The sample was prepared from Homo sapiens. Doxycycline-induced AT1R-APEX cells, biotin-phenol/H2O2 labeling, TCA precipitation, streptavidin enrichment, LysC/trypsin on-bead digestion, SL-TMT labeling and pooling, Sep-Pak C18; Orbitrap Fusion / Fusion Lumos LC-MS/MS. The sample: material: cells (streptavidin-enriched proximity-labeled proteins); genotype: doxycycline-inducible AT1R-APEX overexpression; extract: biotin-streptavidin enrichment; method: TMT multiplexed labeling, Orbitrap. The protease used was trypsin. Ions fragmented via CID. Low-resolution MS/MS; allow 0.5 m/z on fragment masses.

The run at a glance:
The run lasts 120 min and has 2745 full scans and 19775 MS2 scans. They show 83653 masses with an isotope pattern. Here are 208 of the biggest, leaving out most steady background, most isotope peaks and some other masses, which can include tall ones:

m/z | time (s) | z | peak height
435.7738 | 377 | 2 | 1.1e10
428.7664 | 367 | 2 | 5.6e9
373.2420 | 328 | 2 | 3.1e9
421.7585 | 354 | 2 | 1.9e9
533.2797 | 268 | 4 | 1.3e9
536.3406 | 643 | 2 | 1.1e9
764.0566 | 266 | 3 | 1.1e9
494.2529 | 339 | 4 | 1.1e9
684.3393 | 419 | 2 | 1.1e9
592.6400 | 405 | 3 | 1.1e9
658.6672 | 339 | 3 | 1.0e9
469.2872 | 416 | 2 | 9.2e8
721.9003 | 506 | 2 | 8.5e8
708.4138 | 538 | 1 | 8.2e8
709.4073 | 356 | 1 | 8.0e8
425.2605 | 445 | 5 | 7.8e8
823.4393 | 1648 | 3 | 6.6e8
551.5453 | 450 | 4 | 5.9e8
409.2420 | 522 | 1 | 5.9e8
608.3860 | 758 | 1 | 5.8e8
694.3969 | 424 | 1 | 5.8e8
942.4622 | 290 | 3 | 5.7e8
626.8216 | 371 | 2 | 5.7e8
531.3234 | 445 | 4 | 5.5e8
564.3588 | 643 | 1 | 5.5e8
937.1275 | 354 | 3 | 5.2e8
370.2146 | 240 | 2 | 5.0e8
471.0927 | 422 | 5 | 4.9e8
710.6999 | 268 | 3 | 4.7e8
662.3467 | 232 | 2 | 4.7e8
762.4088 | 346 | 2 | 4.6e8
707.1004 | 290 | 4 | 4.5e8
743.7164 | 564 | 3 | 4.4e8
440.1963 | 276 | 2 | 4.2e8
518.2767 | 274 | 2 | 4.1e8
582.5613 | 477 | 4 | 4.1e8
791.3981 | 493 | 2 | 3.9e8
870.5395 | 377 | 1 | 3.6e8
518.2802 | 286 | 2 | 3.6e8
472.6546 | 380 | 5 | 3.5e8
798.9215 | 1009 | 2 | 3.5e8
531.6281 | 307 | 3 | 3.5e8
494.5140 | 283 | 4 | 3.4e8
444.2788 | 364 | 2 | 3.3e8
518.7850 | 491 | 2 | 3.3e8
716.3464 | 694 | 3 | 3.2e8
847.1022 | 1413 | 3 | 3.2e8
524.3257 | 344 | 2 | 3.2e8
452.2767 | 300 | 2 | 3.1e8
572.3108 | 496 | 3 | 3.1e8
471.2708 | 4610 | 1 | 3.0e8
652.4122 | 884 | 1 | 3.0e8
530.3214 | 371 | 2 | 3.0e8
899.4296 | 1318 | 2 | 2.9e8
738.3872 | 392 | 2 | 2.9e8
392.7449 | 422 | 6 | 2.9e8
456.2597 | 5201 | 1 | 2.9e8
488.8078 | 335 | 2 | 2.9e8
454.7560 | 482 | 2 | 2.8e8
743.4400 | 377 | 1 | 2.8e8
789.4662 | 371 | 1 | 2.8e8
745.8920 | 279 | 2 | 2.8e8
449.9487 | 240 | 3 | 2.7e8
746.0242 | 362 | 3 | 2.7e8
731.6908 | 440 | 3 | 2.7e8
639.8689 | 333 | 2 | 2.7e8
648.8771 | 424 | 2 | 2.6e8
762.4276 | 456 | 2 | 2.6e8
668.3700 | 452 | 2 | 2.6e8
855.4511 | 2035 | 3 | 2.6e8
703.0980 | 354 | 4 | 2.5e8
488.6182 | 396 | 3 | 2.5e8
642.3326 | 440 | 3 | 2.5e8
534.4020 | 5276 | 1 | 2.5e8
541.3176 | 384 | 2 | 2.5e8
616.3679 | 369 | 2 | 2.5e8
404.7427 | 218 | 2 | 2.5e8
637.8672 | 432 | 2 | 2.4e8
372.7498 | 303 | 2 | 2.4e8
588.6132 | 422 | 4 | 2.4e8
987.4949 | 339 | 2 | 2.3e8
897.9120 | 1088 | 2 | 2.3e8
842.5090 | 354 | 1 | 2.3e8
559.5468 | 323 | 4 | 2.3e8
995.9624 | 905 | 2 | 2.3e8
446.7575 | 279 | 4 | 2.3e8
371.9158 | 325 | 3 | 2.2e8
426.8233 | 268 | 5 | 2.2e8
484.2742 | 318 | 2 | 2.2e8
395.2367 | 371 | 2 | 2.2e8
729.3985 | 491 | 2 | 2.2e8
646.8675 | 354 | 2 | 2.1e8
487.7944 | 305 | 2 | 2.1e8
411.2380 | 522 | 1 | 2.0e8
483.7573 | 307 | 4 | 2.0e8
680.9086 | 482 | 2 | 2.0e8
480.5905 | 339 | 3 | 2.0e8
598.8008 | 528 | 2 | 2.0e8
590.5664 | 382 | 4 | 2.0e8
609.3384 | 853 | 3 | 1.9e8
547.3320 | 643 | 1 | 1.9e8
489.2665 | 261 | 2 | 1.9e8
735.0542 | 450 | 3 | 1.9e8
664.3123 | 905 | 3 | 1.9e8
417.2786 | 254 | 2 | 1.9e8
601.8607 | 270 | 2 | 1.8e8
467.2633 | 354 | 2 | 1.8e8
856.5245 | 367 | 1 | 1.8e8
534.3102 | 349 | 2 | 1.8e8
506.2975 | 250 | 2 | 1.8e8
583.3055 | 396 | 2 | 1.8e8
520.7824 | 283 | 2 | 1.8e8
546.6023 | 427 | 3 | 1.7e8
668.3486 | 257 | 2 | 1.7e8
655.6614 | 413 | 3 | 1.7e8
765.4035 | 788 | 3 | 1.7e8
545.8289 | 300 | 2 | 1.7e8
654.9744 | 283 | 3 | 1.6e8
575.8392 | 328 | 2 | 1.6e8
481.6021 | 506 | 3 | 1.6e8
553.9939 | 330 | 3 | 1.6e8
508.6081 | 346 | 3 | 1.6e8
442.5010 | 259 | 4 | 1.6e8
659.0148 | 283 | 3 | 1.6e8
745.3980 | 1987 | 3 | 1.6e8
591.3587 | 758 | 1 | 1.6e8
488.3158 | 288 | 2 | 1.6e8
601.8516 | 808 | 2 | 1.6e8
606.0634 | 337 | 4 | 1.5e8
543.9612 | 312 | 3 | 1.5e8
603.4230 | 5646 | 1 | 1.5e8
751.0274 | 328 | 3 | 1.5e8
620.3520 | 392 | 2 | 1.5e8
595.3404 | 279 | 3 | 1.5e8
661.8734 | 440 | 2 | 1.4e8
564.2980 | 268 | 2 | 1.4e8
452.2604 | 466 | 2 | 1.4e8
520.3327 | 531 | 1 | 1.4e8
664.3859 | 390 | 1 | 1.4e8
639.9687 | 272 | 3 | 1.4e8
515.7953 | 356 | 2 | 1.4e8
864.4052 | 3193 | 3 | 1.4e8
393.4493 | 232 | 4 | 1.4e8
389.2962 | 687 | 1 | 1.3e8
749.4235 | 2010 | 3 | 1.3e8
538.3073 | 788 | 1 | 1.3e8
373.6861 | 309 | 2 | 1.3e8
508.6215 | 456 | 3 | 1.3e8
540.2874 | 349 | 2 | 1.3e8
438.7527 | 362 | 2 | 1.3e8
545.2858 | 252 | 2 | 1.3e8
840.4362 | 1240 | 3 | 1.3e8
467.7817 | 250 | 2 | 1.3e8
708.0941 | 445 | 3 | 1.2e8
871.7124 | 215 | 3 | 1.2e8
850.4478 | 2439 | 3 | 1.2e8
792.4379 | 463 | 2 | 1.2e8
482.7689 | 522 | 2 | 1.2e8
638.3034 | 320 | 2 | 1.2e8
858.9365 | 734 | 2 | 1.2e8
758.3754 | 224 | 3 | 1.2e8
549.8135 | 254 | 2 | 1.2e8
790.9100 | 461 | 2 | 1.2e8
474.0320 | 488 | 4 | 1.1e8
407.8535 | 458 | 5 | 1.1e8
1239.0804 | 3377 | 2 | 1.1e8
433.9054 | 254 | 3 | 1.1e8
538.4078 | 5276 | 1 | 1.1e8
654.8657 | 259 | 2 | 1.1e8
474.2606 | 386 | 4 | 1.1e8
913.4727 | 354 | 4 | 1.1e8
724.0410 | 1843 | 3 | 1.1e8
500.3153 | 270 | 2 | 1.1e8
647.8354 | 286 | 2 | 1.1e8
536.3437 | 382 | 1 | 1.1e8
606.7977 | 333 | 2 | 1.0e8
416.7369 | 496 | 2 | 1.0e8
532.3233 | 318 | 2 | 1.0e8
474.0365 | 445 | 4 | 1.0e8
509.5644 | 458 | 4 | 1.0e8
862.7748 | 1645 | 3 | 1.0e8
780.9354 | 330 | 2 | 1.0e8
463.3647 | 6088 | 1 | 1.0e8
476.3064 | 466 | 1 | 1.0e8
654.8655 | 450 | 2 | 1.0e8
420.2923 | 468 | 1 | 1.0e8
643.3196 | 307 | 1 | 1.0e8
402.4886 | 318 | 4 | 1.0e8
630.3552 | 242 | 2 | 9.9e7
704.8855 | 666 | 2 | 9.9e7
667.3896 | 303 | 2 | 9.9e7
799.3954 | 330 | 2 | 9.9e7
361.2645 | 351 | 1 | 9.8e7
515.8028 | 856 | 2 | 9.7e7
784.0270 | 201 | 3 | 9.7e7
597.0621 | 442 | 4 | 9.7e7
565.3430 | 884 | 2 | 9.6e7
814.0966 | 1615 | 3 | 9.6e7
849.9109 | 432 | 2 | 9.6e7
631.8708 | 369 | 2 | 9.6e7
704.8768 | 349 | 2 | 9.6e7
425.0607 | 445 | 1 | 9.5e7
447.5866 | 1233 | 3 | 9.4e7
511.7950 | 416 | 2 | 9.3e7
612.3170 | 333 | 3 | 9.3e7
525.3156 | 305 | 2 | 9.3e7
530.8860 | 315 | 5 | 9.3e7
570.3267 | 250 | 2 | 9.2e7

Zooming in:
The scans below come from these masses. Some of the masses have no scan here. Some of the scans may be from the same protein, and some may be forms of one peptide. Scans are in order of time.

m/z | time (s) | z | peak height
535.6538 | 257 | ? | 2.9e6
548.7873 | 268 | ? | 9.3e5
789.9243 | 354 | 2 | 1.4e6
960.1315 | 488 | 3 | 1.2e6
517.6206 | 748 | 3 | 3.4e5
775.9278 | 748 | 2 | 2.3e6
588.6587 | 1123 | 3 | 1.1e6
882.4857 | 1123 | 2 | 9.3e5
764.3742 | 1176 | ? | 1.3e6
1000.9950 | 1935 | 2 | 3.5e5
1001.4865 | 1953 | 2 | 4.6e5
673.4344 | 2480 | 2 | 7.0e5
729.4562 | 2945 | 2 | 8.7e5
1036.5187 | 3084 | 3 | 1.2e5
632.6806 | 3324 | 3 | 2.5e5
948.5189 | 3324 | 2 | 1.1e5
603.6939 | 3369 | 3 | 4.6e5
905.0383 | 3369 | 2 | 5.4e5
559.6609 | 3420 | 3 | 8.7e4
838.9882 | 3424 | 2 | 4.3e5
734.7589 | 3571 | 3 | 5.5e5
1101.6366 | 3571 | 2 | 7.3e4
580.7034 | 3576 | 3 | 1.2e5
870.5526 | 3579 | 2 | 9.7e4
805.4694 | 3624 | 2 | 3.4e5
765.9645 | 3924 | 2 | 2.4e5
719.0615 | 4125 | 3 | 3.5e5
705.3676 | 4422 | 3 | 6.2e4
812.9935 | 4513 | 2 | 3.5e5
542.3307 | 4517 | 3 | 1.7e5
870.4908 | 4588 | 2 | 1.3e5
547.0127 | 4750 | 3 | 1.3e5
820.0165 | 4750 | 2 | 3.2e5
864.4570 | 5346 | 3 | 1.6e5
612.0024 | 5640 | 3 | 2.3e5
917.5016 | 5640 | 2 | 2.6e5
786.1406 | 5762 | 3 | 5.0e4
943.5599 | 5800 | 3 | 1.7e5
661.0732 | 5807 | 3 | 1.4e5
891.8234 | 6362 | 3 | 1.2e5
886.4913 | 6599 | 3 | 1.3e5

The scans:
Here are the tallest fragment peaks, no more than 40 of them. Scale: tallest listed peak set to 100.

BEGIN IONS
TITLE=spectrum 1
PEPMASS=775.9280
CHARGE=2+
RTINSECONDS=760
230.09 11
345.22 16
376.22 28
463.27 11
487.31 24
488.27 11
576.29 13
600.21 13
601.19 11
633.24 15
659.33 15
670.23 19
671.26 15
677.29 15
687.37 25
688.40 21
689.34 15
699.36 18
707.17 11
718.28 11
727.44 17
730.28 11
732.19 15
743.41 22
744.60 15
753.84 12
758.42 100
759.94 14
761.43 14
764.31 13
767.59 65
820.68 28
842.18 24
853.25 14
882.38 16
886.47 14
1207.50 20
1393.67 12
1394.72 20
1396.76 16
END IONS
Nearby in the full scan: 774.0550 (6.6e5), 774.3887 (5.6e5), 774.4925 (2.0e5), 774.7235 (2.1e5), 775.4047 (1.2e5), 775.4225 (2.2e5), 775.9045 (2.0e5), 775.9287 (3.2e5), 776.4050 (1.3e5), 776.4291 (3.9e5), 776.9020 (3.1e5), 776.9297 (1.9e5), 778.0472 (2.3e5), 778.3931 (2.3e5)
Labelled peaks: 376.22 = y1 +K[TMT6plex]; 463.27 = y2 +S; 487.31 = b2 +[TMT6plex]-QE; 600.21 = b3 +I; 699.36 = b4 +V; 576.29 = y3-18
Sequence: [TMT6plex]-QEIVEEMSK[TMT6plex]
Match confidence: confident
Source protein: Terminal uridylyltransferase 4 (TUT4, Q5TAX3)

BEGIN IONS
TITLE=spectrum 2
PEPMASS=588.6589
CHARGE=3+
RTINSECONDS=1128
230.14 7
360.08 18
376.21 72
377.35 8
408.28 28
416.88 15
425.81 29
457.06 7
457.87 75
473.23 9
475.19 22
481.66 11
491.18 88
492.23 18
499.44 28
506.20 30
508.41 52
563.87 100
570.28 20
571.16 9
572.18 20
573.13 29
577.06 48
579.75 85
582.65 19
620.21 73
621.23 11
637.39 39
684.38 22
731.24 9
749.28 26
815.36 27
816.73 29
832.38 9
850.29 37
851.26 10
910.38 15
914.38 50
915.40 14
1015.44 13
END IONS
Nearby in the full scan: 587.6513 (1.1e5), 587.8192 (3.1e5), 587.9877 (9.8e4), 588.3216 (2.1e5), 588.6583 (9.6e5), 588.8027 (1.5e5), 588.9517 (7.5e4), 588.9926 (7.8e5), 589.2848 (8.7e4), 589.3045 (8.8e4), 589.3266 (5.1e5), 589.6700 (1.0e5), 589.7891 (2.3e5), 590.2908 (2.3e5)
Labelled peaks: 376.21 = y1 +K[TMT6plex]; 491.18 = y2 +D; 620.21 = y3 +E; 749.28 = y4 +E; 850.29 = y5 +T; 425.81 = y5^2+; 475.19 = y6^2+ +V; 457.06 = b3 +[TMT6plex]-GVA; 570.28 = b4 +I; 684.38 = b5 +N; 815.36 = b6 +M; 408.28 = b6^2+; 914.38 = b7 +V; 457.87 = b7^2+; 1015.44 = b8 +T; 508.41 = b8^2+; 573.13 = b9^2+ +E; 637.39 = b10^2+ +E; 473.23 = y2-18; 731.24 = y4-18; 832.38 = y5-18; 499.44 = b8-18^2+; 563.87 = b9-18^2+; 582.65 = p-18^3+; 377.35 = y1 isotope; 492.23 = y2 isotope; 571.16 = b4 isotope; 621.23 = y3 isotope; 851.26 = y5 isotope; 915.40 = b7 isotope
Sequence: [TMT6plex]-GVAINMVTEEDK[TMT6plex]
Match confidence: confident
Source protein: Eukaryotic initiation factor 4A-I (EIF4A1, P60842)

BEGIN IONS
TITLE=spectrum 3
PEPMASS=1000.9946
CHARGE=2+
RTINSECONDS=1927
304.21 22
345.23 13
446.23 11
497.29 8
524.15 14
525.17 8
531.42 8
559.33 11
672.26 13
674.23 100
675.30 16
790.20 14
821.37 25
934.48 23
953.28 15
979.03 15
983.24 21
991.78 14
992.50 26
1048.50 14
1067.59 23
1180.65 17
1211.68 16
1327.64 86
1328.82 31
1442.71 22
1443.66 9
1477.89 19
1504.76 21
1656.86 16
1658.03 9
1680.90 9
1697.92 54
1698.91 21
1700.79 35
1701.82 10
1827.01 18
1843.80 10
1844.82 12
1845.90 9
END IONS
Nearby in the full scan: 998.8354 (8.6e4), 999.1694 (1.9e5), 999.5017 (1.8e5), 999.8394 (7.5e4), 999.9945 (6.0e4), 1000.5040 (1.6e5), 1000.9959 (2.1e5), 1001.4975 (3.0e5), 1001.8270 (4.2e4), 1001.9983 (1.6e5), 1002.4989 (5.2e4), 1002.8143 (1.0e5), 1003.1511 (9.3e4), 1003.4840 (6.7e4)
Labelled peaks: 304.21 = y2 +ER; 790.20 = y7; 953.28 = y8 +Y; 1067.59 = y9 +N; 1180.65 = y10 +L; 1327.64 = y11 +F; 1442.71 = y12 +D; 1656.86 = y14 +TI; 345.23 = b1 +[TMT6plex]-D; 446.23 = b2 +T; 559.33 = b3 +I; 674.23 = b4 +D; 821.37 = b5 +F; 934.48 = b6 +L; 1048.50 = b7 +N; 1211.68 = b8 +Y; 1697.92 = b13; 1827.01 = b14 +E; 672.26 = y6-17; 1680.90 = b13-17; 531.42 = a3; 991.78 = p-18^2+; 675.30 = b4 isotope; 1328.82 = y11 isotope; 1443.66 = y12 isotope; 1658.03 = y14 isotope; 1698.91 = b13 isotope
Sequence: [TMT6plex]-DTIDFLNYTVNGDER
Match confidence: confident
Source protein: Epidermal growth factor receptor kinase substrate 8 (EPS8, Q12929)

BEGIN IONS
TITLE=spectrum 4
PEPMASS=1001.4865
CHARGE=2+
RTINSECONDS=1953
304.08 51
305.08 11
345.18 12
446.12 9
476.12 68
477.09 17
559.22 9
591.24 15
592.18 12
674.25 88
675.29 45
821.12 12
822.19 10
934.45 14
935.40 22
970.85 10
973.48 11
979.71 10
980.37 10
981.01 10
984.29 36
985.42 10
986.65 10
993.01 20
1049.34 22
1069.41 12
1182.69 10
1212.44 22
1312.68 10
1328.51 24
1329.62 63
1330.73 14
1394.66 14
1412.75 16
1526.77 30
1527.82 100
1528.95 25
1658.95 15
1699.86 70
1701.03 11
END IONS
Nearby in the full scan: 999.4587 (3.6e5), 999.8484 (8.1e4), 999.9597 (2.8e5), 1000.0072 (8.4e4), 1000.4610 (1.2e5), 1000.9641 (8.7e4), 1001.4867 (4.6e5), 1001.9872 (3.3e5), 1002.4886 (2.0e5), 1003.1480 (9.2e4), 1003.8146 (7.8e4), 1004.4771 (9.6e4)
Relative to scan 3, this peptide measures about 0.98 Da heavier. Recurring here: that scan's b1, b2, b3, b4, b6 and y2.
Labelled peaks: 304.08 = y2 +ER; 476.12 = y4 +GD; 591.24 = y10^2+; 1328.51 = y11 +F; 345.18 = b1 +[TMT6plex]-D; 446.12 = b2 +T; 559.22 = b3 +I; 674.25 = b4 +D; 934.45 = b6 +FL; 1049.34 = b7 +N[Deamidated]; 1212.44 = b8 +Y; 1412.75 = b10 +TV; 1526.77 = b11 +N; 935.40 = y8-18; 1394.66 = b10-18; 477.09 = y4 isotope; 675.29 = b4 isotope
Sequence: [TMT6plex]-DTIDFLN[Deamidated]YTVNGDER
Match confidence: leaning
Competing matches: [TMT6plex]-DTIDFLNYTVN[Deamidated]GDER (doubtful)
The doubt is over which residue is modified.
Source protein: Epidermal growth factor receptor kinase substrate 8 (EPS8, Q12929)

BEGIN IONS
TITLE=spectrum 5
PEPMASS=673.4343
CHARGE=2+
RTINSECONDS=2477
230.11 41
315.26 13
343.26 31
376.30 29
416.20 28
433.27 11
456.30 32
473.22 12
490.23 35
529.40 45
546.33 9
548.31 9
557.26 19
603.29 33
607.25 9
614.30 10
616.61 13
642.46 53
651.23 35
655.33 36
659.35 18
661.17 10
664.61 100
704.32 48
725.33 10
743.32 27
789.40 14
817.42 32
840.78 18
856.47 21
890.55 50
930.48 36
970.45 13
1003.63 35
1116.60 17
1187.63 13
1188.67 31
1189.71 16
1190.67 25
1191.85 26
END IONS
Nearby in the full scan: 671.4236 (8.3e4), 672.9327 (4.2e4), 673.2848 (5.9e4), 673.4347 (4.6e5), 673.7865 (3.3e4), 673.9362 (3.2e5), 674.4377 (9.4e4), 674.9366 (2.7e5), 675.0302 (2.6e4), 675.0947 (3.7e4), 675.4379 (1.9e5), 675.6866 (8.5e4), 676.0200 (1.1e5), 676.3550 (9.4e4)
Labelled peaks: 376.30 = y1 +K[TMT6plex]; 490.23 = y2 +N; 603.29 = y3 +L; 789.40 = y4 +W; 890.55 = y5 +T; 1003.63 = y6 +I; 343.26 = b1 +[TMT6plex]-L; 456.30 = b2 +I; 557.26 = b3 +T; 743.32 = b4 +W; 856.47 = b5 +L; 970.45 = b6 +N; 473.22 = y2-17; 725.33 = b4-18; 315.26 = a1; 529.40 = a3; 664.61 = p-18^2+
Sequence: [TMT6plex]-LITWLNK[TMT6plex]
Match confidence: fairly confident

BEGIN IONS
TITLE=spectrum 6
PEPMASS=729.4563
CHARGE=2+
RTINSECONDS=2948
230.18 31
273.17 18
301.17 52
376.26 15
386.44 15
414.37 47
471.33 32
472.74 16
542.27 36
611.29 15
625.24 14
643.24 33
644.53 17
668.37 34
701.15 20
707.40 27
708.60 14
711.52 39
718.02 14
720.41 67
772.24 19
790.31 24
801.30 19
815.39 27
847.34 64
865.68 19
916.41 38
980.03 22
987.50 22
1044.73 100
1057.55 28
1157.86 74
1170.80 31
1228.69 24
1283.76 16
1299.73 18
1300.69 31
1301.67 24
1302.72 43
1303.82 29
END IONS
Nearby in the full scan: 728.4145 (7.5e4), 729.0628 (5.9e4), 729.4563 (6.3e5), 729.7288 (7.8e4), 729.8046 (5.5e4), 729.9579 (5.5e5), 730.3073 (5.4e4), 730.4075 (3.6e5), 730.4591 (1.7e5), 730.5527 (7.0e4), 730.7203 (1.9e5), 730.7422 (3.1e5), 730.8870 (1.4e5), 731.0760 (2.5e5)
Labelled peaks: 611.29 = y5; 668.37 = y6 +G; 815.39 = y7 +F; 916.41 = y8 +T; 987.50 = y9 +A; 1044.73 = y10 +G; 1157.86 = y11 +L; 301.17 = b1 +[TMT6plex]-A; 414.37 = b2 +L; 471.33 = b3 +G; 542.27 = b4 +A; 643.24 = b5 +T; 790.31 = b6 +F; 847.34 = b7 +G; 1057.55 = b9 +PL; 1170.80 = b10 +L; 1283.76 = b11 +L; 625.24 = b5-18; 772.24 = b6-18; 273.17 = a1; 386.44 = a2; 720.41 = p-18^2+
Sequence: [TMT6plex]-ALGATFGPLLLR
Match confidence: confident
Source protein: Phosphatidylinositol 3-kinase regulatory subunit beta (PIK3R2, O00459)

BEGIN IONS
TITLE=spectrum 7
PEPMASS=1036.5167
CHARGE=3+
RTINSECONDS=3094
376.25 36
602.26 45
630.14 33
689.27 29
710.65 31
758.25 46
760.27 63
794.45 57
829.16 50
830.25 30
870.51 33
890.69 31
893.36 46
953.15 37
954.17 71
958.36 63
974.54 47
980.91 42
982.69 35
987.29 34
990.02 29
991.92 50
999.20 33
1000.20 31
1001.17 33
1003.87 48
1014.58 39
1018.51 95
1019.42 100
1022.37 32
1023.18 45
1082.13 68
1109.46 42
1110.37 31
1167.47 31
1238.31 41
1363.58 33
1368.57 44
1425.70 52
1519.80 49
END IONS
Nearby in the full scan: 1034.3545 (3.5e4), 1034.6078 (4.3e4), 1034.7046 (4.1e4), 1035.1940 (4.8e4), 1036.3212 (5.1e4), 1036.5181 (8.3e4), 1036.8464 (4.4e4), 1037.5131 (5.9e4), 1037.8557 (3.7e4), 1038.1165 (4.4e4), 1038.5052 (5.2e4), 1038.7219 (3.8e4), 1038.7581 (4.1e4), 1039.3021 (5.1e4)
Labelled peaks: 630.14 = y4; 758.25 = y5 +Q; 829.16 = y6 +A; 958.36 = y7 +E; 1368.57 = y11; 1425.70 = y12 +G; 794.45 = b5; 893.36 = b6 +V; 1022.37 = b7 +E; 1109.46 = b8 +S; 1519.80 = b12; 760.27 = b12^2+; 870.51 = b14^2+ +YG; 1019.42 = b17^2+ +PEA; 974.54 = b16-18^2+; 830.25 = y6 isotope; 1110.37 = b8 isotope
Sequence: [TMT6plex]-AAQFFVESPDVVYGPEAIEAQYEYR
Match confidence: fairly confident
Source protein: Inositol-3-phosphate synthase 1 (ISYNA1, Q9NPH2)

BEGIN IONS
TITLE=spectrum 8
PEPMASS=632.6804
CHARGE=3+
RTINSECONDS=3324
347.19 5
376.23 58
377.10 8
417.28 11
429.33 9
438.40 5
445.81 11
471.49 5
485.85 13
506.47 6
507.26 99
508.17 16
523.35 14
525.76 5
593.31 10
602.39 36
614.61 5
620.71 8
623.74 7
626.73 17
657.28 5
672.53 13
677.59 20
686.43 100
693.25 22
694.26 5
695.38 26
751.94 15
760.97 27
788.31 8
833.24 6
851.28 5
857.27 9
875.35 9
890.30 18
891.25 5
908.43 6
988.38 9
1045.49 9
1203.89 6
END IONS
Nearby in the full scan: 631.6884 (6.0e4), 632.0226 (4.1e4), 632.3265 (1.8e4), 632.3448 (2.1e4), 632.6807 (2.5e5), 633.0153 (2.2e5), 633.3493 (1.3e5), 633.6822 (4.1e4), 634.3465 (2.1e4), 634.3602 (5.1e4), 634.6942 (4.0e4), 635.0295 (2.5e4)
Labelled peaks: 376.23 = y1 +K[TMT6plex]; 507.26 = y2 +M; 693.25 = y3 +W; 347.19 = y3^2+; 851.28 = y5 +GT; 908.43 = y6 +G; 620.71 = y9^2+ +MSL; 657.28 = b3 +[TMT6plex]-QLW; 788.31 = b4 +M; 875.35 = b5 +S; 988.38 = b6 +L; 1045.49 = b7 +G; 523.35 = b7^2+; 602.39 = b9^2+ +GT; 695.38 = b10^2+ +W; 445.81 = y6-18^2+; 857.27 = b5-18; 485.85 = b6-18^2+; 593.31 = b9-18^2+; 686.43 = b10-18^2+; 751.94 = b11-18^2+; 760.97 = b11^2+ or y11-18^2+; 626.73 = p-18^3+; 377.10 = y1 isotope; 508.17 = y2 isotope; 694.26 = y3 isotope
Sequence: [TMT6plex]-QLWMSLGGTWMK[TMT6plex]
Match confidence: confident
Source protein: Epidermal growth factor receptor kinase substrate 8 (EPS8, Q12929)

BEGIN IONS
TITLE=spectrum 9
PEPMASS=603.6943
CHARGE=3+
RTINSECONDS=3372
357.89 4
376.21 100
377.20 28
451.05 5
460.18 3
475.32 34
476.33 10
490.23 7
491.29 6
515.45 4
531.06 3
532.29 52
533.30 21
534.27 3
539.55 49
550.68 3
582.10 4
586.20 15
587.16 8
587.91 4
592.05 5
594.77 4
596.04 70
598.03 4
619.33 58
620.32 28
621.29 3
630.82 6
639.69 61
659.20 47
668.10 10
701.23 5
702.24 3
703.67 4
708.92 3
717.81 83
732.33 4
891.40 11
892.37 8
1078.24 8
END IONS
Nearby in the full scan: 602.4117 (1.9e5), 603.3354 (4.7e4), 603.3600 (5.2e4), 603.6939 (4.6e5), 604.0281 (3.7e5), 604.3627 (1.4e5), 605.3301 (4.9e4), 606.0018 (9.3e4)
Labelled peaks: 376.21 = y1 +K[TMT6plex]; 475.32 = y2 +V; 532.29 = y3 +G; 619.33 = y4 +S; 732.33 = y5 +L; 460.18 = y6^2+ +W; 490.23 = b2 +[TMT6plex]-IF; 891.40 = b6; 539.55 = b7^2+ +W; 596.04 = b8^2+ +L; 639.69 = b9^2+ +S; 668.10 = b10^2+ +G; 717.81 = b11^2+ +V; 377.20 = y1 isotope; 476.33 = y2 isotope; 533.30 = y3 isotope; 620.32 = y4 isotope; 892.37 = b6 isotope
Sequence: [TMT6plex]-IFSSVQWLSGVK[TMT6plex]
Match confidence: confident
Source protein: (E3-independent) E2 ubiquitin-conjugating enzyme (UBE2O, Q9C0C9)

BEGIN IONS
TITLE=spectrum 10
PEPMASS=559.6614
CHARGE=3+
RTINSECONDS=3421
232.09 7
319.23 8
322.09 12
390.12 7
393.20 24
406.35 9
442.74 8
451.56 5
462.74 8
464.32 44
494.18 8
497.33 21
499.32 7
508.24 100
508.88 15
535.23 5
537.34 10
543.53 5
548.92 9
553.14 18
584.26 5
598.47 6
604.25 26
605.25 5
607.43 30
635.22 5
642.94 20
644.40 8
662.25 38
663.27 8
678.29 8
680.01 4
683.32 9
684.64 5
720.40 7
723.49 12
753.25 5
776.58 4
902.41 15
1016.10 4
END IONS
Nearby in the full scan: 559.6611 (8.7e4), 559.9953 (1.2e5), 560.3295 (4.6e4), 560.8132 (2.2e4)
Labelled peaks: 322.09 = y2 +FR; 393.20 = y3 +A; 464.32 = y4 +A; 662.25 = y6 +VV; 537.34 = y10^2+; 604.25 = b3 +[TMT6plex]-NLF; 902.41 = b6 +PSN; 508.24 = b7^2+ +L; 607.43 = b9^2+ +VV; 642.94 = b10^2+ +A; 678.29 = b11^2+ +A; 683.32 = b4-18; 442.74 = b6-18^2+; 499.32 = b7-18^2+; 548.92 = b8-18^2+; 598.47 = b9-18^2+; 605.25 = b3 isotope; 663.27 = y6 isotope
Sequence: [TMT6plex]-NLFPSNLVVAAFR
Match confidence: confident
Source protein: Neutral amino acid transporter A (SLC1A4, P43007)

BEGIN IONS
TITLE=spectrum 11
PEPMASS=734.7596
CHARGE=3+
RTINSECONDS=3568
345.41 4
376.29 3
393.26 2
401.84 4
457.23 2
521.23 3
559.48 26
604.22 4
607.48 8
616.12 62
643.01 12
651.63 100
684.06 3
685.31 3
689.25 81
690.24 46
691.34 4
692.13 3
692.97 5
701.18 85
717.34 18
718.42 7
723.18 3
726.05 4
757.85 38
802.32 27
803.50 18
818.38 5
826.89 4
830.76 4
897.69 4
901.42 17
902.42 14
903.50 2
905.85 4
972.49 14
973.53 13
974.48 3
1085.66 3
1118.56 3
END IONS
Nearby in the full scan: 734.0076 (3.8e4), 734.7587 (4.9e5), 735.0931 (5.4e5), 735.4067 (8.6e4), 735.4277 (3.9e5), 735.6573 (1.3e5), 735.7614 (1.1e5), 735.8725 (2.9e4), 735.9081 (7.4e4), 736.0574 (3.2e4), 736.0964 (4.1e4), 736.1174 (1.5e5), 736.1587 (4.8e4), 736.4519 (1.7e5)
Labelled peaks: 393.26 = y3 +FAR; 521.23 = y5 +GA; 689.25 = y7 +PA; 802.32 = y8 +L; 901.42 = y9 +V; 972.49 = y10 +A; 1085.66 = y11 +L; 692.97 = y14^2+ +GNQ; 457.23 = b2 +[TMT6plex]-NL; 604.22 = b3 +F; 717.34 = b4 +L; 818.38 = b5 +T; 559.48 = b8^2+ +GNQ; 616.12 = b9^2+ +L; 651.63 = b10^2+ +A; 701.18 = b11^2+ +V; 757.85 = b12^2+ +L; 690.24 = y7 isotope; 718.42 = b4 isotope
Sequence: [TMT6plex]-NLFLTGNQLAVLPAGAFAR
Match confidence: confident
Source protein: Trophoblast glycoprotein (TPBG, Q13641)

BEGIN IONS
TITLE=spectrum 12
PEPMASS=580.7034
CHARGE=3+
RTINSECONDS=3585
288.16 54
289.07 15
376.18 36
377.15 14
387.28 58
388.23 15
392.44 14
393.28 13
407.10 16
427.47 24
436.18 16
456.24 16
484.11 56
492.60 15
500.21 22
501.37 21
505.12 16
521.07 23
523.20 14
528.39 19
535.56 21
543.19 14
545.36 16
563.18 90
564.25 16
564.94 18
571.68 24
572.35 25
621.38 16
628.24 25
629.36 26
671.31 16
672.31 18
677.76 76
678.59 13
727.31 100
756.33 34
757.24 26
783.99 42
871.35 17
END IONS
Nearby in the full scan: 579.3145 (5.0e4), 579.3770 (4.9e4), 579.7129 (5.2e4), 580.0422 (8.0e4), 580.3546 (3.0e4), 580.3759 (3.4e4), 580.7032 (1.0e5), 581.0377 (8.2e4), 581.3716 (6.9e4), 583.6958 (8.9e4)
Labelled peaks: 288.16 = y2 +LR; 387.28 = y3 +V; 500.21 = y4 +L; 628.24 = y5 +Q; 756.33 = y6 +Q; 535.56 = y9^2+ +LSL; 543.19 = b3 +[TMT6plex]-TLV; 671.31 = b4 +Q; 871.35 = b6 +LS; 436.18 = b6^2+; 492.60 = b7^2+ +L; 677.76 = b10^2+ +QQL; 727.31 = b11^2+ +V; 783.99 = b12^2+ +L; 388.23 = y3 isotope
Sequence: [TMT6plex]-TLVQLSLQQLVLR
Match confidence: confident
Source protein: Endoplasmic reticulum metallopeptidase 1 (ERMP1, Q7Z2K6)

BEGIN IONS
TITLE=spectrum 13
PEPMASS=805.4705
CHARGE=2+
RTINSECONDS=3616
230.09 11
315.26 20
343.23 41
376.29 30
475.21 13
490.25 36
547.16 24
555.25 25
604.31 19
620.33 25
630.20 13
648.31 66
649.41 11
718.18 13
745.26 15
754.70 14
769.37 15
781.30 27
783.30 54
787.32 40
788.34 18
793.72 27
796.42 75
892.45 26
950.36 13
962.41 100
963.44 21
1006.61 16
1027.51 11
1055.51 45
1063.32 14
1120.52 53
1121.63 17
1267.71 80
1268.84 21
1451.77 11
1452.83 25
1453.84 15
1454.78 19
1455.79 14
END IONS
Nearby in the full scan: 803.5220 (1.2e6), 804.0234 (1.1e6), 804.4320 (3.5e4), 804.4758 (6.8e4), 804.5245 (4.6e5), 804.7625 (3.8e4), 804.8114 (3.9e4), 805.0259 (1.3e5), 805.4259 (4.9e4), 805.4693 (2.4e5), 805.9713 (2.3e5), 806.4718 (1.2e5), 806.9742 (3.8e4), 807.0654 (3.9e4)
Labelled peaks: 555.25 = y5; 962.41 = y8 +PFY; 1120.52 = y10 +GT; 1267.71 = y11 +F; 343.23 = b1 +[TMT6plex]-L; 490.25 = b2 +F; 547.16 = b3 +G; 648.31 = b4 +T; 745.26 = b5 +P; 892.45 = b6 +F; 1055.51 = b7 +Y; 630.20 = b4-18; 315.26 = a1; 620.33 = a4; 1027.51 = a7; 796.42 = p-18^2+; 649.41 = b4 isotope; 963.44 = y8 isotope; 1121.63 = y10 isotope; 1268.84 = y11 isotope
Sequence: [TMT6plex]-LFGTPFYPLIGR
Match confidence: confident
Source protein: Terminal uridylyltransferase 4 (TUT4, Q5TAX3)

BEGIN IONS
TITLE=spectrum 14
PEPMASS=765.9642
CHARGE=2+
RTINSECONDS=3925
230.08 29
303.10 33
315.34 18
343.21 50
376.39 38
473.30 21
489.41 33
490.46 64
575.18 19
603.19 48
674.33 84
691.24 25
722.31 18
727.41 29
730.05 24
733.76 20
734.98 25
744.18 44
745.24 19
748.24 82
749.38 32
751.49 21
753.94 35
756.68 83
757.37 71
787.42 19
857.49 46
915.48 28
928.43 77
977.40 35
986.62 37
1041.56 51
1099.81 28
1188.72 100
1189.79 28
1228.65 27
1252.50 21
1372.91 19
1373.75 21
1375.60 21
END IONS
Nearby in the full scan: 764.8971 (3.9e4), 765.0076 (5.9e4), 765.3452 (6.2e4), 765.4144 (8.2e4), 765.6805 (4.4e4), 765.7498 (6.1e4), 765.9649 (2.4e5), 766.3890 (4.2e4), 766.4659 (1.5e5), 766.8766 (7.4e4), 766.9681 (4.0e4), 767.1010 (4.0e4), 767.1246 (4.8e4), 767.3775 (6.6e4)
Labelled peaks: 303.10 = y3 +GAR; 744.18 = y7; 857.49 = y8 +L; 928.43 = y9 +A; 1041.56 = y10 +L; 1188.72 = y11 +F; 343.21 = b1 +[TMT6plex]-L; 490.46 = b2 +F; 603.19 = b3 +L; 674.33 = b4 +A; 787.42 = b5 +L; 915.48 = b6 +Q; 986.62 = b7 +A; 1099.81 = b8 +L; 1228.65 = b9 +E; 727.41 = y7-17; 315.34 = a1; 575.18 = a3; 756.68 = p-18^2+; 745.24 = y7 isotope; 1189.79 = y11 isotope
Sequence: [TMT6plex]-LFLALQALEGAR
Match confidence: confident
Source protein: Pleckstrin homology domain-containing family H member 3 (PLEKHH3, Q7Z736)

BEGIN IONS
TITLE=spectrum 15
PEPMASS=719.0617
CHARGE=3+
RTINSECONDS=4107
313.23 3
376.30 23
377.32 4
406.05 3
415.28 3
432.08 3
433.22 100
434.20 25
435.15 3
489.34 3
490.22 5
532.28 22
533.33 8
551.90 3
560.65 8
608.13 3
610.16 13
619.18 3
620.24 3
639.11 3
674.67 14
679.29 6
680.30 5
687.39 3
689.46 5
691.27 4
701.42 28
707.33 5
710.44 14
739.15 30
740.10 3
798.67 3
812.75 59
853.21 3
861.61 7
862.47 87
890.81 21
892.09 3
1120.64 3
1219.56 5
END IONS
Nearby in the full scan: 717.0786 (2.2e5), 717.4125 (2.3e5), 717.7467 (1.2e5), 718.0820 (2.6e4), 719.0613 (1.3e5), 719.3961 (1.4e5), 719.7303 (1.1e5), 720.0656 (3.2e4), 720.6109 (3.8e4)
Labelled peaks: 376.30 = y1 +K[TMT6plex]; 433.22 = y2 +G; 532.28 = y3 +V; 679.29 = y4 +F; 862.47 = b5; 610.16 = b8^2+ +QEV; 674.67 = b9^2+ +E; 739.15 = b10^2+ +E; 812.75 = b11^2+ +F; 890.81 = b13^2+ +VG; 415.28 = y2-18; 377.32 = y1 isotope; 434.20 = y2 isotope; 533.33 = y3 isotope
Sequence: [TMT6plex]-VQYLEQEVEEFVGK[TMT6plex]
Match confidence: fairly confident
Source protein: BAG family molecular chaperone regulator 4 (BAG4, O95429)

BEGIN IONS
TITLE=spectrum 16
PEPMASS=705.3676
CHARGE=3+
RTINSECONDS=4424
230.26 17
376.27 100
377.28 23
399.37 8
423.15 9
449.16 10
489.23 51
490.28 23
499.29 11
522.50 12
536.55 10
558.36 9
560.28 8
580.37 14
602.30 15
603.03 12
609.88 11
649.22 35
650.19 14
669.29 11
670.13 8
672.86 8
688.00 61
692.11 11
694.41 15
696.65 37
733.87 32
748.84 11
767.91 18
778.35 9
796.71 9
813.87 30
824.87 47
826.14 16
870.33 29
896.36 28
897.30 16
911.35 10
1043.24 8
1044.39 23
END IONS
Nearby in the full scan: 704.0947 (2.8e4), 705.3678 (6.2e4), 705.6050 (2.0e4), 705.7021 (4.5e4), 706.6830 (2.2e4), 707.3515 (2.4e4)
Labelled peaks: 376.27 = y1 +K[TMT6plex]; 489.23 = y2 +L; 649.22 = y3 +C[Carbamidomethyl]; 911.35 = y5 +DF; 536.55 = y6^2+ +C[Carbamidomethyl]; 609.88 = y7^2+ +F; 896.36 = b6; 449.16 = b6^2+; 1043.24 = b7 +F; 522.50 = b7^2+; 602.30 = b8^2+ +C[Carbamidomethyl]; 870.33 = b12^2+; 778.35 = y4-18; 694.41 = b4-18; 377.28 = y1 isotope; 650.19 = y3 isotope; 897.30 = b6 isotope
Sequence: [TMT6plex]-TFFSLAFC[Carbamidomethyl]DFC[Carbamidomethyl]LK[TMT6plex]
Match confidence: confident
Source protein: Serine/threonine-protein kinase A-Raf (ARAF, P10398)

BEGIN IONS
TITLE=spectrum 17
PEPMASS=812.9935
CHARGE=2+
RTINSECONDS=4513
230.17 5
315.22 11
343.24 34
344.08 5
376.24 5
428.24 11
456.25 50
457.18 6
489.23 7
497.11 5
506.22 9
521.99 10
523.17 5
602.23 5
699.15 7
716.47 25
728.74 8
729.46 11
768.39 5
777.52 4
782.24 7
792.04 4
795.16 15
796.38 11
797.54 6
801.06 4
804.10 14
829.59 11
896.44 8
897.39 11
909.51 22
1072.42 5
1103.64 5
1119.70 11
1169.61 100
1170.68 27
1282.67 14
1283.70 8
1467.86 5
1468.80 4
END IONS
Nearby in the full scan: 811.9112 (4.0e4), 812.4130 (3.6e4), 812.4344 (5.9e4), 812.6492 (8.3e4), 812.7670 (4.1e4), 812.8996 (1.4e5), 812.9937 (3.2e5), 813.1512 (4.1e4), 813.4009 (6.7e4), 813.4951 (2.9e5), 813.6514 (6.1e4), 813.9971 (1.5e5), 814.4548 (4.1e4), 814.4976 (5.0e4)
Labelled peaks: 506.22 = y4; 716.47 = y6 +PL; 829.59 = y7 +L; 1072.42 = y9 +GW; 1169.61 = y10 +P; 1282.67 = y11 +L; 343.24 = b1 +[TMT6plex]-L; 456.25 = b2 +L; 909.51 = b6; 1119.70 = b8 +PL; 489.23 = y4-17; 602.23 = y5-17; 315.22 = a1; 428.24 = a2; 768.39 = a5; 804.10 = p-18^2+; 457.18 = b2 isotope; 1170.68 = y10 isotope; 1283.70 = y11 isotope
Sequence: [TMT6plex]-LLPGWLPLPSFR
Match confidence: confident
Source protein: Lanosterol 14-alpha demethylase (CYP51A1, Q16850)

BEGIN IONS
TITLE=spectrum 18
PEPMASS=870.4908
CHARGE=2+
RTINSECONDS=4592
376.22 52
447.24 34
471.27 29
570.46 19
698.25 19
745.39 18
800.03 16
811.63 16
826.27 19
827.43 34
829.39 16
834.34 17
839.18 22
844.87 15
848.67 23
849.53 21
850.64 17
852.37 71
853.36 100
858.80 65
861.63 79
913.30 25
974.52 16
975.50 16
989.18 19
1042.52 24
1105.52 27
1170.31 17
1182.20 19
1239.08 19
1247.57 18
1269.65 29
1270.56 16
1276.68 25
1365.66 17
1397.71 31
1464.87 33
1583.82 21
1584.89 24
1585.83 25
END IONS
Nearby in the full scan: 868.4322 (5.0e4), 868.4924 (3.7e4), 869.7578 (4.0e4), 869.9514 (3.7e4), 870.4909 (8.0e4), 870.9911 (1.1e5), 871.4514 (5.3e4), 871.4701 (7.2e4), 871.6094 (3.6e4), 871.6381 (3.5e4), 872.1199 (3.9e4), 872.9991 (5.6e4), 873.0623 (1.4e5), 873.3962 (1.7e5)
Labelled peaks: 1042.52 = y8; 1269.65 = y10 +VQ; 1397.71 = y11 +Q; 471.27 = b2 +[TMT6plex]-LQ; 570.46 = b3 +V; 698.25 = b4 +Q; 827.43 = b5 +E; 974.52 = b6 +F; 1105.52 = b7 +M; 861.63 = p-18^2+; 1270.56 = y10 isotope
Sequence: [TMT6plex]-LQVQEFMLSFLR
Match confidence: confident
Source protein: 1-phosphatidylinositol 4,5-bisphosphate phosphodiesterase gamma-1 (PLCG1, P19174)

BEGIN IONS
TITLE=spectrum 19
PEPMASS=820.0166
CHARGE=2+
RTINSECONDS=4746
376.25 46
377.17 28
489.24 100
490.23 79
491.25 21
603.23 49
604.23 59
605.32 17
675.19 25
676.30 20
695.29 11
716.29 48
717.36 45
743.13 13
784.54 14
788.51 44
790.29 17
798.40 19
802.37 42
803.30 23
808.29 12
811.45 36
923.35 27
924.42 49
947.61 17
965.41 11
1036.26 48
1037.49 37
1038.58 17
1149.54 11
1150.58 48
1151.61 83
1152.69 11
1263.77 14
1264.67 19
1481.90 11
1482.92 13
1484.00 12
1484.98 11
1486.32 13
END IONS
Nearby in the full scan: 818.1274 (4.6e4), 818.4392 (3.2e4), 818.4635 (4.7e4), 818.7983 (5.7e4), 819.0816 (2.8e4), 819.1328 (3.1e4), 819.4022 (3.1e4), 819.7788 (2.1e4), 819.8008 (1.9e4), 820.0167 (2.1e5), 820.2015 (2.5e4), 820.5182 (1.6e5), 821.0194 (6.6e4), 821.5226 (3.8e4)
Labelled peaks: 376.25 = y1 +K[TMT6plex]; 489.24 = y2 +L; 604.23 = y3 +D; 675.19 = y4 +A; 923.35 = y6 +TF; 1149.54 = y8 +LL; 603.23 = b3 +[TMT6plex]-FLL; 716.29 = b4 +L; 1150.58 = b8; 605.32 = y3 isotope
Sequence: [TMT6plex]-FLLLTFADLK[TMT6plex]
Match confidence: confident
Source protein: Ubiquitin-like modifier-activating enzyme ATG7 (ATG7, O95352)

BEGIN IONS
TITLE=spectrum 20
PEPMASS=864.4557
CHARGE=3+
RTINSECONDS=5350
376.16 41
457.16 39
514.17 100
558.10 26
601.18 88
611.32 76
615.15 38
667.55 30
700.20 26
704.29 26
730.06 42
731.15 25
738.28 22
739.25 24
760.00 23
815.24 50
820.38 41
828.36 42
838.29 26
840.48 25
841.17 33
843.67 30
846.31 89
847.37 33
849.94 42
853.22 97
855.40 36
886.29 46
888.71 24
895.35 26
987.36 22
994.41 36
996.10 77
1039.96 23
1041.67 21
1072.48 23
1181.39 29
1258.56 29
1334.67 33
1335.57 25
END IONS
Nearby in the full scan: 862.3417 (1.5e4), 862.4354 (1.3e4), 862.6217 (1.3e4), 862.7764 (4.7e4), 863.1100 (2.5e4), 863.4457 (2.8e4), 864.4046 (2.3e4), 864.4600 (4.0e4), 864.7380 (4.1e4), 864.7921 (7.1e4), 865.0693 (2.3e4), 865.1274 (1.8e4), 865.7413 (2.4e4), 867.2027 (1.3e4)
Labelled peaks: 457.16 = y5; 514.17 = y6 +G; 601.18 = y7 +S; 700.20 = y8 +V; 815.24 = y9 +D; 886.29 = y10 +A; 1072.48 = y11 +W; 895.35 = b6; 994.41 = b7 +V; 1334.67 = b10 +NLL; 853.22 = b13^2+ +GQW; 888.71 = b14^2+ +A; 996.10 = b16^2+ +DV; 1039.96 = b17^2+ +S; 987.36 = b16-18^2+ or b16-17^2+; 1335.57 = b10 isotope
Sequence: [TMT6plex]-FSGNFLVNLLGQWADVSGGGPAR
Match confidence: fairly confident
Source protein: Protein transport protein Sec61 subunit alpha isoform 2 (SEC61A2, Q9H9S3)

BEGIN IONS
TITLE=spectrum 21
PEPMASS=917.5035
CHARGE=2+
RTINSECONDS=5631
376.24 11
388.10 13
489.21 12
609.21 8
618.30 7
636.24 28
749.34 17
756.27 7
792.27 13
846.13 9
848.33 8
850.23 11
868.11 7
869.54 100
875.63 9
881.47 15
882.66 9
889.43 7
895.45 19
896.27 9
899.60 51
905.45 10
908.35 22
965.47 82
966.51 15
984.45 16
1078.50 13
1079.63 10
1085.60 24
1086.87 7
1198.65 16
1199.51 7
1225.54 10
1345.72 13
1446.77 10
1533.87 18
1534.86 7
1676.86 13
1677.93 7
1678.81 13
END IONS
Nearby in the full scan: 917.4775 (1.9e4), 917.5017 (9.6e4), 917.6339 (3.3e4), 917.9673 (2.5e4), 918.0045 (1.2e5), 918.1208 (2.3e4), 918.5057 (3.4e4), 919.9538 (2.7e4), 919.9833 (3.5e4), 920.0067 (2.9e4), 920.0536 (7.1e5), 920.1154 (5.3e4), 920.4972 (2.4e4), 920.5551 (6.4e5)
Labelled peaks: 609.21 = y5; 756.27 = y6 +F; 869.54 = y7 +L; 984.45 = y8 +D; 1085.60 = y9 +T; 1198.65 = y10 +L; 1345.72 = y11 +F; 1446.77 = y12 +T; 1533.87 = y13 +S; 388.10 = b2 +[TMT6plex]-AS; 489.21 = b3 +T; 636.24 = b4 +F; 749.34 = b5 +L; 850.23 = b6 +T; 965.47 = b7 +D; 1078.50 = b8 +L; 1225.54 = b9 +F; 618.30 = b4-18; 908.35 = p-18^2+; 966.51 = b7 isotope; 1079.63 = b8 isotope; 1199.51 = y10 isotope; 1534.86 = y13 isotope
Sequence: [TMT6plex]-ASTFLTDLFSTVFR
Match confidence: confident
Source protein: Granule associated Rac and RHOG effector protein 1 (GARRE1, O15063)

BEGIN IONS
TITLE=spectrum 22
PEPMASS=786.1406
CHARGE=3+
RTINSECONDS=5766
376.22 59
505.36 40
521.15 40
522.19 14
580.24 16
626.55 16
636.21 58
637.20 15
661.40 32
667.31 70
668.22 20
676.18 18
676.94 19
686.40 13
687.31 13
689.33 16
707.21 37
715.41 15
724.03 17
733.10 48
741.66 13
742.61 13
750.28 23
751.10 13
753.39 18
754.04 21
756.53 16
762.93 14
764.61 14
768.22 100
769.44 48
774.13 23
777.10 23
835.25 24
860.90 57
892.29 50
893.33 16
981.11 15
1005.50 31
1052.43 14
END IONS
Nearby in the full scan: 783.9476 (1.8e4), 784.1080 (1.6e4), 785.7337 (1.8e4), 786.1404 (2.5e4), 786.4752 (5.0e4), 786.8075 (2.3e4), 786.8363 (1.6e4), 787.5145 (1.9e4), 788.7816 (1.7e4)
Labelled peaks: 376.22 = y1 +K[TMT6plex]; 505.36 = y2 +E; 636.21 = y3 +M; 707.21 = y4 +A; 835.25 = y5 +Q; 892.29 = y6 +G; 1005.50 = y7 +L; 676.18 = b12^2+; 733.10 = b13^2+ +L; 860.90 = b16^2+ +GQA; 667.31 = b12-18^2+; 724.03 = b13-18^2+; 689.33 = y4-18 or y12^2+; 637.20 = y3 isotope; 893.33 = y6 isotope
Sequence: [TMT6plex]-LLLGLLQAGGSVLGQAMEK[TMT6plex]
Match confidence: confident
Source protein: Lanosterol 14-alpha demethylase (CYP51A1, Q16850)

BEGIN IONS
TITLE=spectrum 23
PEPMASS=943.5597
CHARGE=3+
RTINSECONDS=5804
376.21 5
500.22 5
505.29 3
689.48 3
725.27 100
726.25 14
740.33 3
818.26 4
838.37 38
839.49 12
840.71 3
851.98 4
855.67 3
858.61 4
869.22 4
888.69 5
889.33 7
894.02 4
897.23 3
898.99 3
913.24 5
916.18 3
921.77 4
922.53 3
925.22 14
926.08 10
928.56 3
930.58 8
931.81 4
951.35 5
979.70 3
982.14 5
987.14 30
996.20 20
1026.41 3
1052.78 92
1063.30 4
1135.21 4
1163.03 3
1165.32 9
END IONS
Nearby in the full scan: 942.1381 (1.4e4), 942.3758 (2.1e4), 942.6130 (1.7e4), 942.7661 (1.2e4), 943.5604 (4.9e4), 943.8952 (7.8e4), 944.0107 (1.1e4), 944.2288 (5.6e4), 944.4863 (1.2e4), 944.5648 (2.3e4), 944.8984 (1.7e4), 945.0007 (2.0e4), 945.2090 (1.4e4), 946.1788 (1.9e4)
Labelled peaks: 500.22 = y4; 725.27 = y6 +PQ; 838.37 = y7 +I; 951.35 = y8 +L; 740.33 = b4; 996.20 = b16^2+; 1165.32 = b19^2+ +IPQ; 987.14 = b16-18^2+; 1052.78 = b17^2+ or y9; 726.25 = y6 isotope
Sequence: [TMT6plex]-LHFIPALIGPFLEVTLIPQPDLR
Match confidence: fairly confident
Source protein: Dedicator of cytokinesis protein 4 (DOCK4, Q8N1I0)

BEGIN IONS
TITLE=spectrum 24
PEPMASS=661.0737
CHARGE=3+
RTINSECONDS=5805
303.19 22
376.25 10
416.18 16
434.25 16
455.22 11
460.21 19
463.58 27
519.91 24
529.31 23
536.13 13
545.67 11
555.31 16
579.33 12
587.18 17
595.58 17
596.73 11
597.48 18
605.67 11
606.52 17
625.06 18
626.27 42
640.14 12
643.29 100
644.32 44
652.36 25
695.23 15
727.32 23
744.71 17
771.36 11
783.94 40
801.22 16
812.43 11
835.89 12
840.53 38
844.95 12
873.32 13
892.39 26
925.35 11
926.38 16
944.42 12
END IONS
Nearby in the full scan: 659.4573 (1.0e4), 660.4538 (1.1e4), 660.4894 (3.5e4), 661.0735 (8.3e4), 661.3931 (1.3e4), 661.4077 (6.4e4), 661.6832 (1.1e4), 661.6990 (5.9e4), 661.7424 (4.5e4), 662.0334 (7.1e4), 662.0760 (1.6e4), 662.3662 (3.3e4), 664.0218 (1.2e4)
Labelled peaks: 303.19 = y2 +QR; 416.18 = y3 +L; 529.31 = y4 +L; 771.36 = y6 +IE; 587.18 = b3 +[TMT6plex]-PLF; 812.43 = b5 +PQ; 555.31 = b8^2+ +ILA; 783.94 = b12^2+; 519.91 = b7^2+ or y9-18^2+
Sequence: [TMT6plex]-PLFPQILATIELLQR
Match confidence: confident
Source protein: Serine/threonine-protein kinase A-Raf (ARAF, P10398)

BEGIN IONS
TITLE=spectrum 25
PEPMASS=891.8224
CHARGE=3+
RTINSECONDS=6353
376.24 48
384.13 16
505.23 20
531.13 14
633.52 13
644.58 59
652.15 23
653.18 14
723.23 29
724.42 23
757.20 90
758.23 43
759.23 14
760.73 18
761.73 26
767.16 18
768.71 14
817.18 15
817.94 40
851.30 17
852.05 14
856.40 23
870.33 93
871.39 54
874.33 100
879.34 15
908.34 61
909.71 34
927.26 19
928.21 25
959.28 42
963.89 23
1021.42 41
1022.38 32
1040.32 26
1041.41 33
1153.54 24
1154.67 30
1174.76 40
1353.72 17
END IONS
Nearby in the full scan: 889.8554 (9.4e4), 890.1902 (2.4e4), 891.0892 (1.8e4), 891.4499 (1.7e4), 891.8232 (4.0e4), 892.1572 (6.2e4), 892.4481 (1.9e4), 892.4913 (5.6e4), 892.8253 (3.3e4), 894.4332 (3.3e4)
Labelled peaks: 376.24 = y1 +K[TMT6plex]; 505.23 = y2 +E; 652.15 = y3 +M[Oxidation]; 723.23 = y4 +A; 851.30 = y5 +Q; 908.34 = y6 +G; 1021.42 = y7 +L; 760.73 = y13^2+; 817.18 = y14^2+ +L; 959.28 = y17^2+ +LGL; 384.13 = b5; 531.13 = b6 +M[Oxidation]; 757.20 = b8 +LL; 870.33 = b9 +L; 927.26 = b10 +G; 1040.32 = b11 +L; 1153.54 = b12 +L; 874.33 = y15^2+ or b19-18^2+; 758.23 = b8 isotope; 871.39 = b9 isotope; 1022.38 = y7 isotope
Sequence: [Acetyl]-AAAAGM[Oxidation]LLLGLLQAGGSVLGQAM[Oxidation]EK[TMT6plex]
Match confidence: confident
Source protein: Lanosterol 14-alpha demethylase (CYP51A1, Q16850)

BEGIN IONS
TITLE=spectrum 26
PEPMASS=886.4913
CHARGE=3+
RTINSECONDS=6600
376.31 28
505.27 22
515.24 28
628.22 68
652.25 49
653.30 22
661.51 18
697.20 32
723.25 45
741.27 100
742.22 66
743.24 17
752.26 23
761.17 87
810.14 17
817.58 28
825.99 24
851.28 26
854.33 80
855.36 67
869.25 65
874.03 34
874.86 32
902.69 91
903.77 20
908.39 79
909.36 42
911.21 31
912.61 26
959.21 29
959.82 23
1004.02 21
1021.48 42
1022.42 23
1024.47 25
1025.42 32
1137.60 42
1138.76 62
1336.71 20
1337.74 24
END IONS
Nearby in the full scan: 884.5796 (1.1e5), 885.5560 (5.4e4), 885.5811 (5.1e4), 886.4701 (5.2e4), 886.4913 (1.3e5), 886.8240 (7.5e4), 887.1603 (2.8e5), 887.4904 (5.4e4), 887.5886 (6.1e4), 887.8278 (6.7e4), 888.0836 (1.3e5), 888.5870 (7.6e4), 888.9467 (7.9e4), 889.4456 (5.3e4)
Relative to scan 25, this peptide measures about 15.99 Da lighter. The peaks in common include that scan's y2, y3, y4, y5, y6, y7, y13^2+ and y14^2+. Moved by the same mass: scan 25's b6 to 515.24, b8 to 741.27, b9 to 854.33, b11 to 1024.47.
Labelled peaks: 376.31 = y1 +K[TMT6plex]; 505.27 = y2 +E; 652.25 = y3 +M[Oxidation]; 723.25 = y4 +A; 851.28 = y5 +Q; 908.39 = y6 +G; 1021.48 = y7 +L; 661.51 = y11^2+; 761.17 = y13^2+ +QA; 817.58 = y14^2+ +L; 874.03 = y15^2+ +L; 902.69 = y16^2+ +G; 515.24 = b6; 628.22 = b7 +L; 741.27 = b8 +L; 854.33 = b9 +L; 1024.47 = b11 +GL; 1336.71 = b14 +LQA; 1004.02 = b22^2+; 810.14 = b18-18^2+; 697.20 = b15^2+ or y12^2+; 752.26 = y13-17^2+ or y13-18^2+; 959.21 = y17^2+ or b21-18^2+; 1137.60 = b12 or y20^2+; 653.30 = y3 isotope; 909.36 = y6 isotope; 1022.42 = y7 isotope
Sequence: [Acetyl]-AAAAGMLLLGLLQAGGSVLGQAM[Oxidation]EK[TMT6plex]
Match confidence: confident
Source protein: Lanosterol 14-alpha demethylase (CYP51A1, Q16850)

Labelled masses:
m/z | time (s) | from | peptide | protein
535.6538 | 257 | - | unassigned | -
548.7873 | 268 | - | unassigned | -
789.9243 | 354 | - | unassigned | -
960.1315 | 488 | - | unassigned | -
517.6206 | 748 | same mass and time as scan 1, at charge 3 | [TMT6plex]-QEIVEEMSK[TMT6plex] | TUT4
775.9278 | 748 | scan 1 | [TMT6plex]-QEIVEEMSK[TMT6plex] | TUT4
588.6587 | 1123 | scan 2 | [TMT6plex]-GVAINMVTEEDK[TMT6plex] | EIF4A1
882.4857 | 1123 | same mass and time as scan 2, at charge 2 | [TMT6plex]-GVAINMVTEEDK[TMT6plex] | EIF4A1
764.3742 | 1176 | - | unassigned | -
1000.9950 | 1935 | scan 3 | [TMT6plex]-DTIDFLNYTVNGDER | EPS8
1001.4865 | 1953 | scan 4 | [TMT6plex]-DTIDFLN[Deamidated]YTVNGDER (site uncertain) | EPS8
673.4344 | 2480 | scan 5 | [TMT6plex]-LITWLNK[TMT6plex] | -
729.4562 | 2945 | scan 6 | [TMT6plex]-ALGATFGPLLLR | PIK3R2
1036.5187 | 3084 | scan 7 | [TMT6plex]-AAQFFVESPDVVYGPEAIEAQYEYR | ISYNA1
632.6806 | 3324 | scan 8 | [TMT6plex]-QLWMSLGGTWMK[TMT6plex] | EPS8
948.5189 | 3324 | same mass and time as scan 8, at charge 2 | [TMT6plex]-QLWMSLGGTWMK[TMT6plex] | EPS8
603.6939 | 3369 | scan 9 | [TMT6plex]-IFSSVQWLSGVK[TMT6plex] | UBE2O
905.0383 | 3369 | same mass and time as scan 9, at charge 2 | [TMT6plex]-IFSSVQWLSGVK[TMT6plex] | UBE2O
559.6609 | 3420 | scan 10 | [TMT6plex]-NLFPSNLVVAAFR | SLC1A4
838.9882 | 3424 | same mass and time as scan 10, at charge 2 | [TMT6plex]-NLFPSNLVVAAFR | SLC1A4
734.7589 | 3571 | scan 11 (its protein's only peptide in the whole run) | [TMT6plex]-NLFLTGNQLAVLPAGAFAR | TPBG (rests on one peptide)
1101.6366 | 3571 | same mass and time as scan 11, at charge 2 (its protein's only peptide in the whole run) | [TMT6plex]-NLFLTGNQLAVLPAGAFAR | TPBG (rests on one peptide)
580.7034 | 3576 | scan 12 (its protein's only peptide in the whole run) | [TMT6plex]-TLVQLSLQQLVLR | ERMP1 (rests on one peptide)
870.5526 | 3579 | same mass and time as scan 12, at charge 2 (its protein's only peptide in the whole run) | [TMT6plex]-TLVQLSLQQLVLR | ERMP1 (rests on one peptide)
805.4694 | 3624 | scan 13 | [TMT6plex]-LFGTPFYPLIGR | TUT4
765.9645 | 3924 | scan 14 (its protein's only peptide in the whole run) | [TMT6plex]-LFLALQALEGAR | PLEKHH3 (rests on one peptide)
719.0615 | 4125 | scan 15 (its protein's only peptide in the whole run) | [TMT6plex]-VQYLEQEVEEFVGK[TMT6plex] | BAG4 (rests on one peptide)
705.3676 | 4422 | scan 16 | [TMT6plex]-TFFSLAFC[Carbamidomethyl]DFC[Carbamidomethyl]LK[TMT6plex] | ARAF
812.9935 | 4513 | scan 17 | [TMT6plex]-LLPGWLPLPSFR | CYP51A1
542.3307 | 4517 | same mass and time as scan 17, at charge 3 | [TMT6plex]-LLPGWLPLPSFR | CYP51A1
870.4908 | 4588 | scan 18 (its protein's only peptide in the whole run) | [TMT6plex]-LQVQEFMLSFLR | PLCG1 (rests on one peptide)
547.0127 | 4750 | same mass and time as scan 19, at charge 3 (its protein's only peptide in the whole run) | [TMT6plex]-FLLLTFADLK[TMT6plex] | ATG7 (rests on one peptide)
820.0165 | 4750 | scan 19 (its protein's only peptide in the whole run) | [TMT6plex]-FLLLTFADLK[TMT6plex] | ATG7 (rests on one peptide)
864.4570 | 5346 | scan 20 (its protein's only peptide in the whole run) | [TMT6plex]-FSGNFLVNLLGQWADVSGGGPAR | SEC61A2 (rests on one peptide)
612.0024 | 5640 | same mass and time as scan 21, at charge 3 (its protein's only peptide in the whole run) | [TMT6plex]-ASTFLTDLFSTVFR | GARRE1 (rests on one peptide)
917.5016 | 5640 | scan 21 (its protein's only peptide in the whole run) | [TMT6plex]-ASTFLTDLFSTVFR | GARRE1 (rests on one peptide)
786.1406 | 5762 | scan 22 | [TMT6plex]-LLLGLLQAGGSVLGQAMEK[TMT6plex] | CYP51A1
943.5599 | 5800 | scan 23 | [TMT6plex]-LHFIPALIGPFLEVTLIPQPDLR | DOCK4
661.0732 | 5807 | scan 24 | [TMT6plex]-PLFPQILATIELLQR | ARAF
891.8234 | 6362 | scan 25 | [Acetyl]-AAAAGM[Oxidation]LLLGLLQAGGSVLGQAM[Oxidation]EK[TMT6plex] | CYP51A1
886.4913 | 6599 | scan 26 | [Acetyl]-AAAAGMLLLGLLQAGGSVLGQAM[Oxidation]EK[TMT6plex] | CYP51A1

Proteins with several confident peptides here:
- Scans 1 and 13: 2 peptides of Terminal uridylyltransferase 4 (TUT4, Q5TAX3). These scans cover residues 377-385 and 1261-1272 of its 1644 residues.
- Scans 3, 4 and 8: 2 peptides of Epidermal growth factor receptor kinase substrate 8 (EPS8, Q12929). These scans cover residues 389-415 of its 822 residues.
- Scans 16 and 24: 2 peptides of Serine/threonine-protein kinase A-Raf (ARAF, P10398). These scans cover residues 105-117 and 558-572 of its 606 residues.
- Scans 17, 22, 25 and 26: 3 peptides of Lanosterol 14-alpha demethylase (CYP51A1, Q16850). These scans cover residues 2-26 and 246-257 of its 509 residues.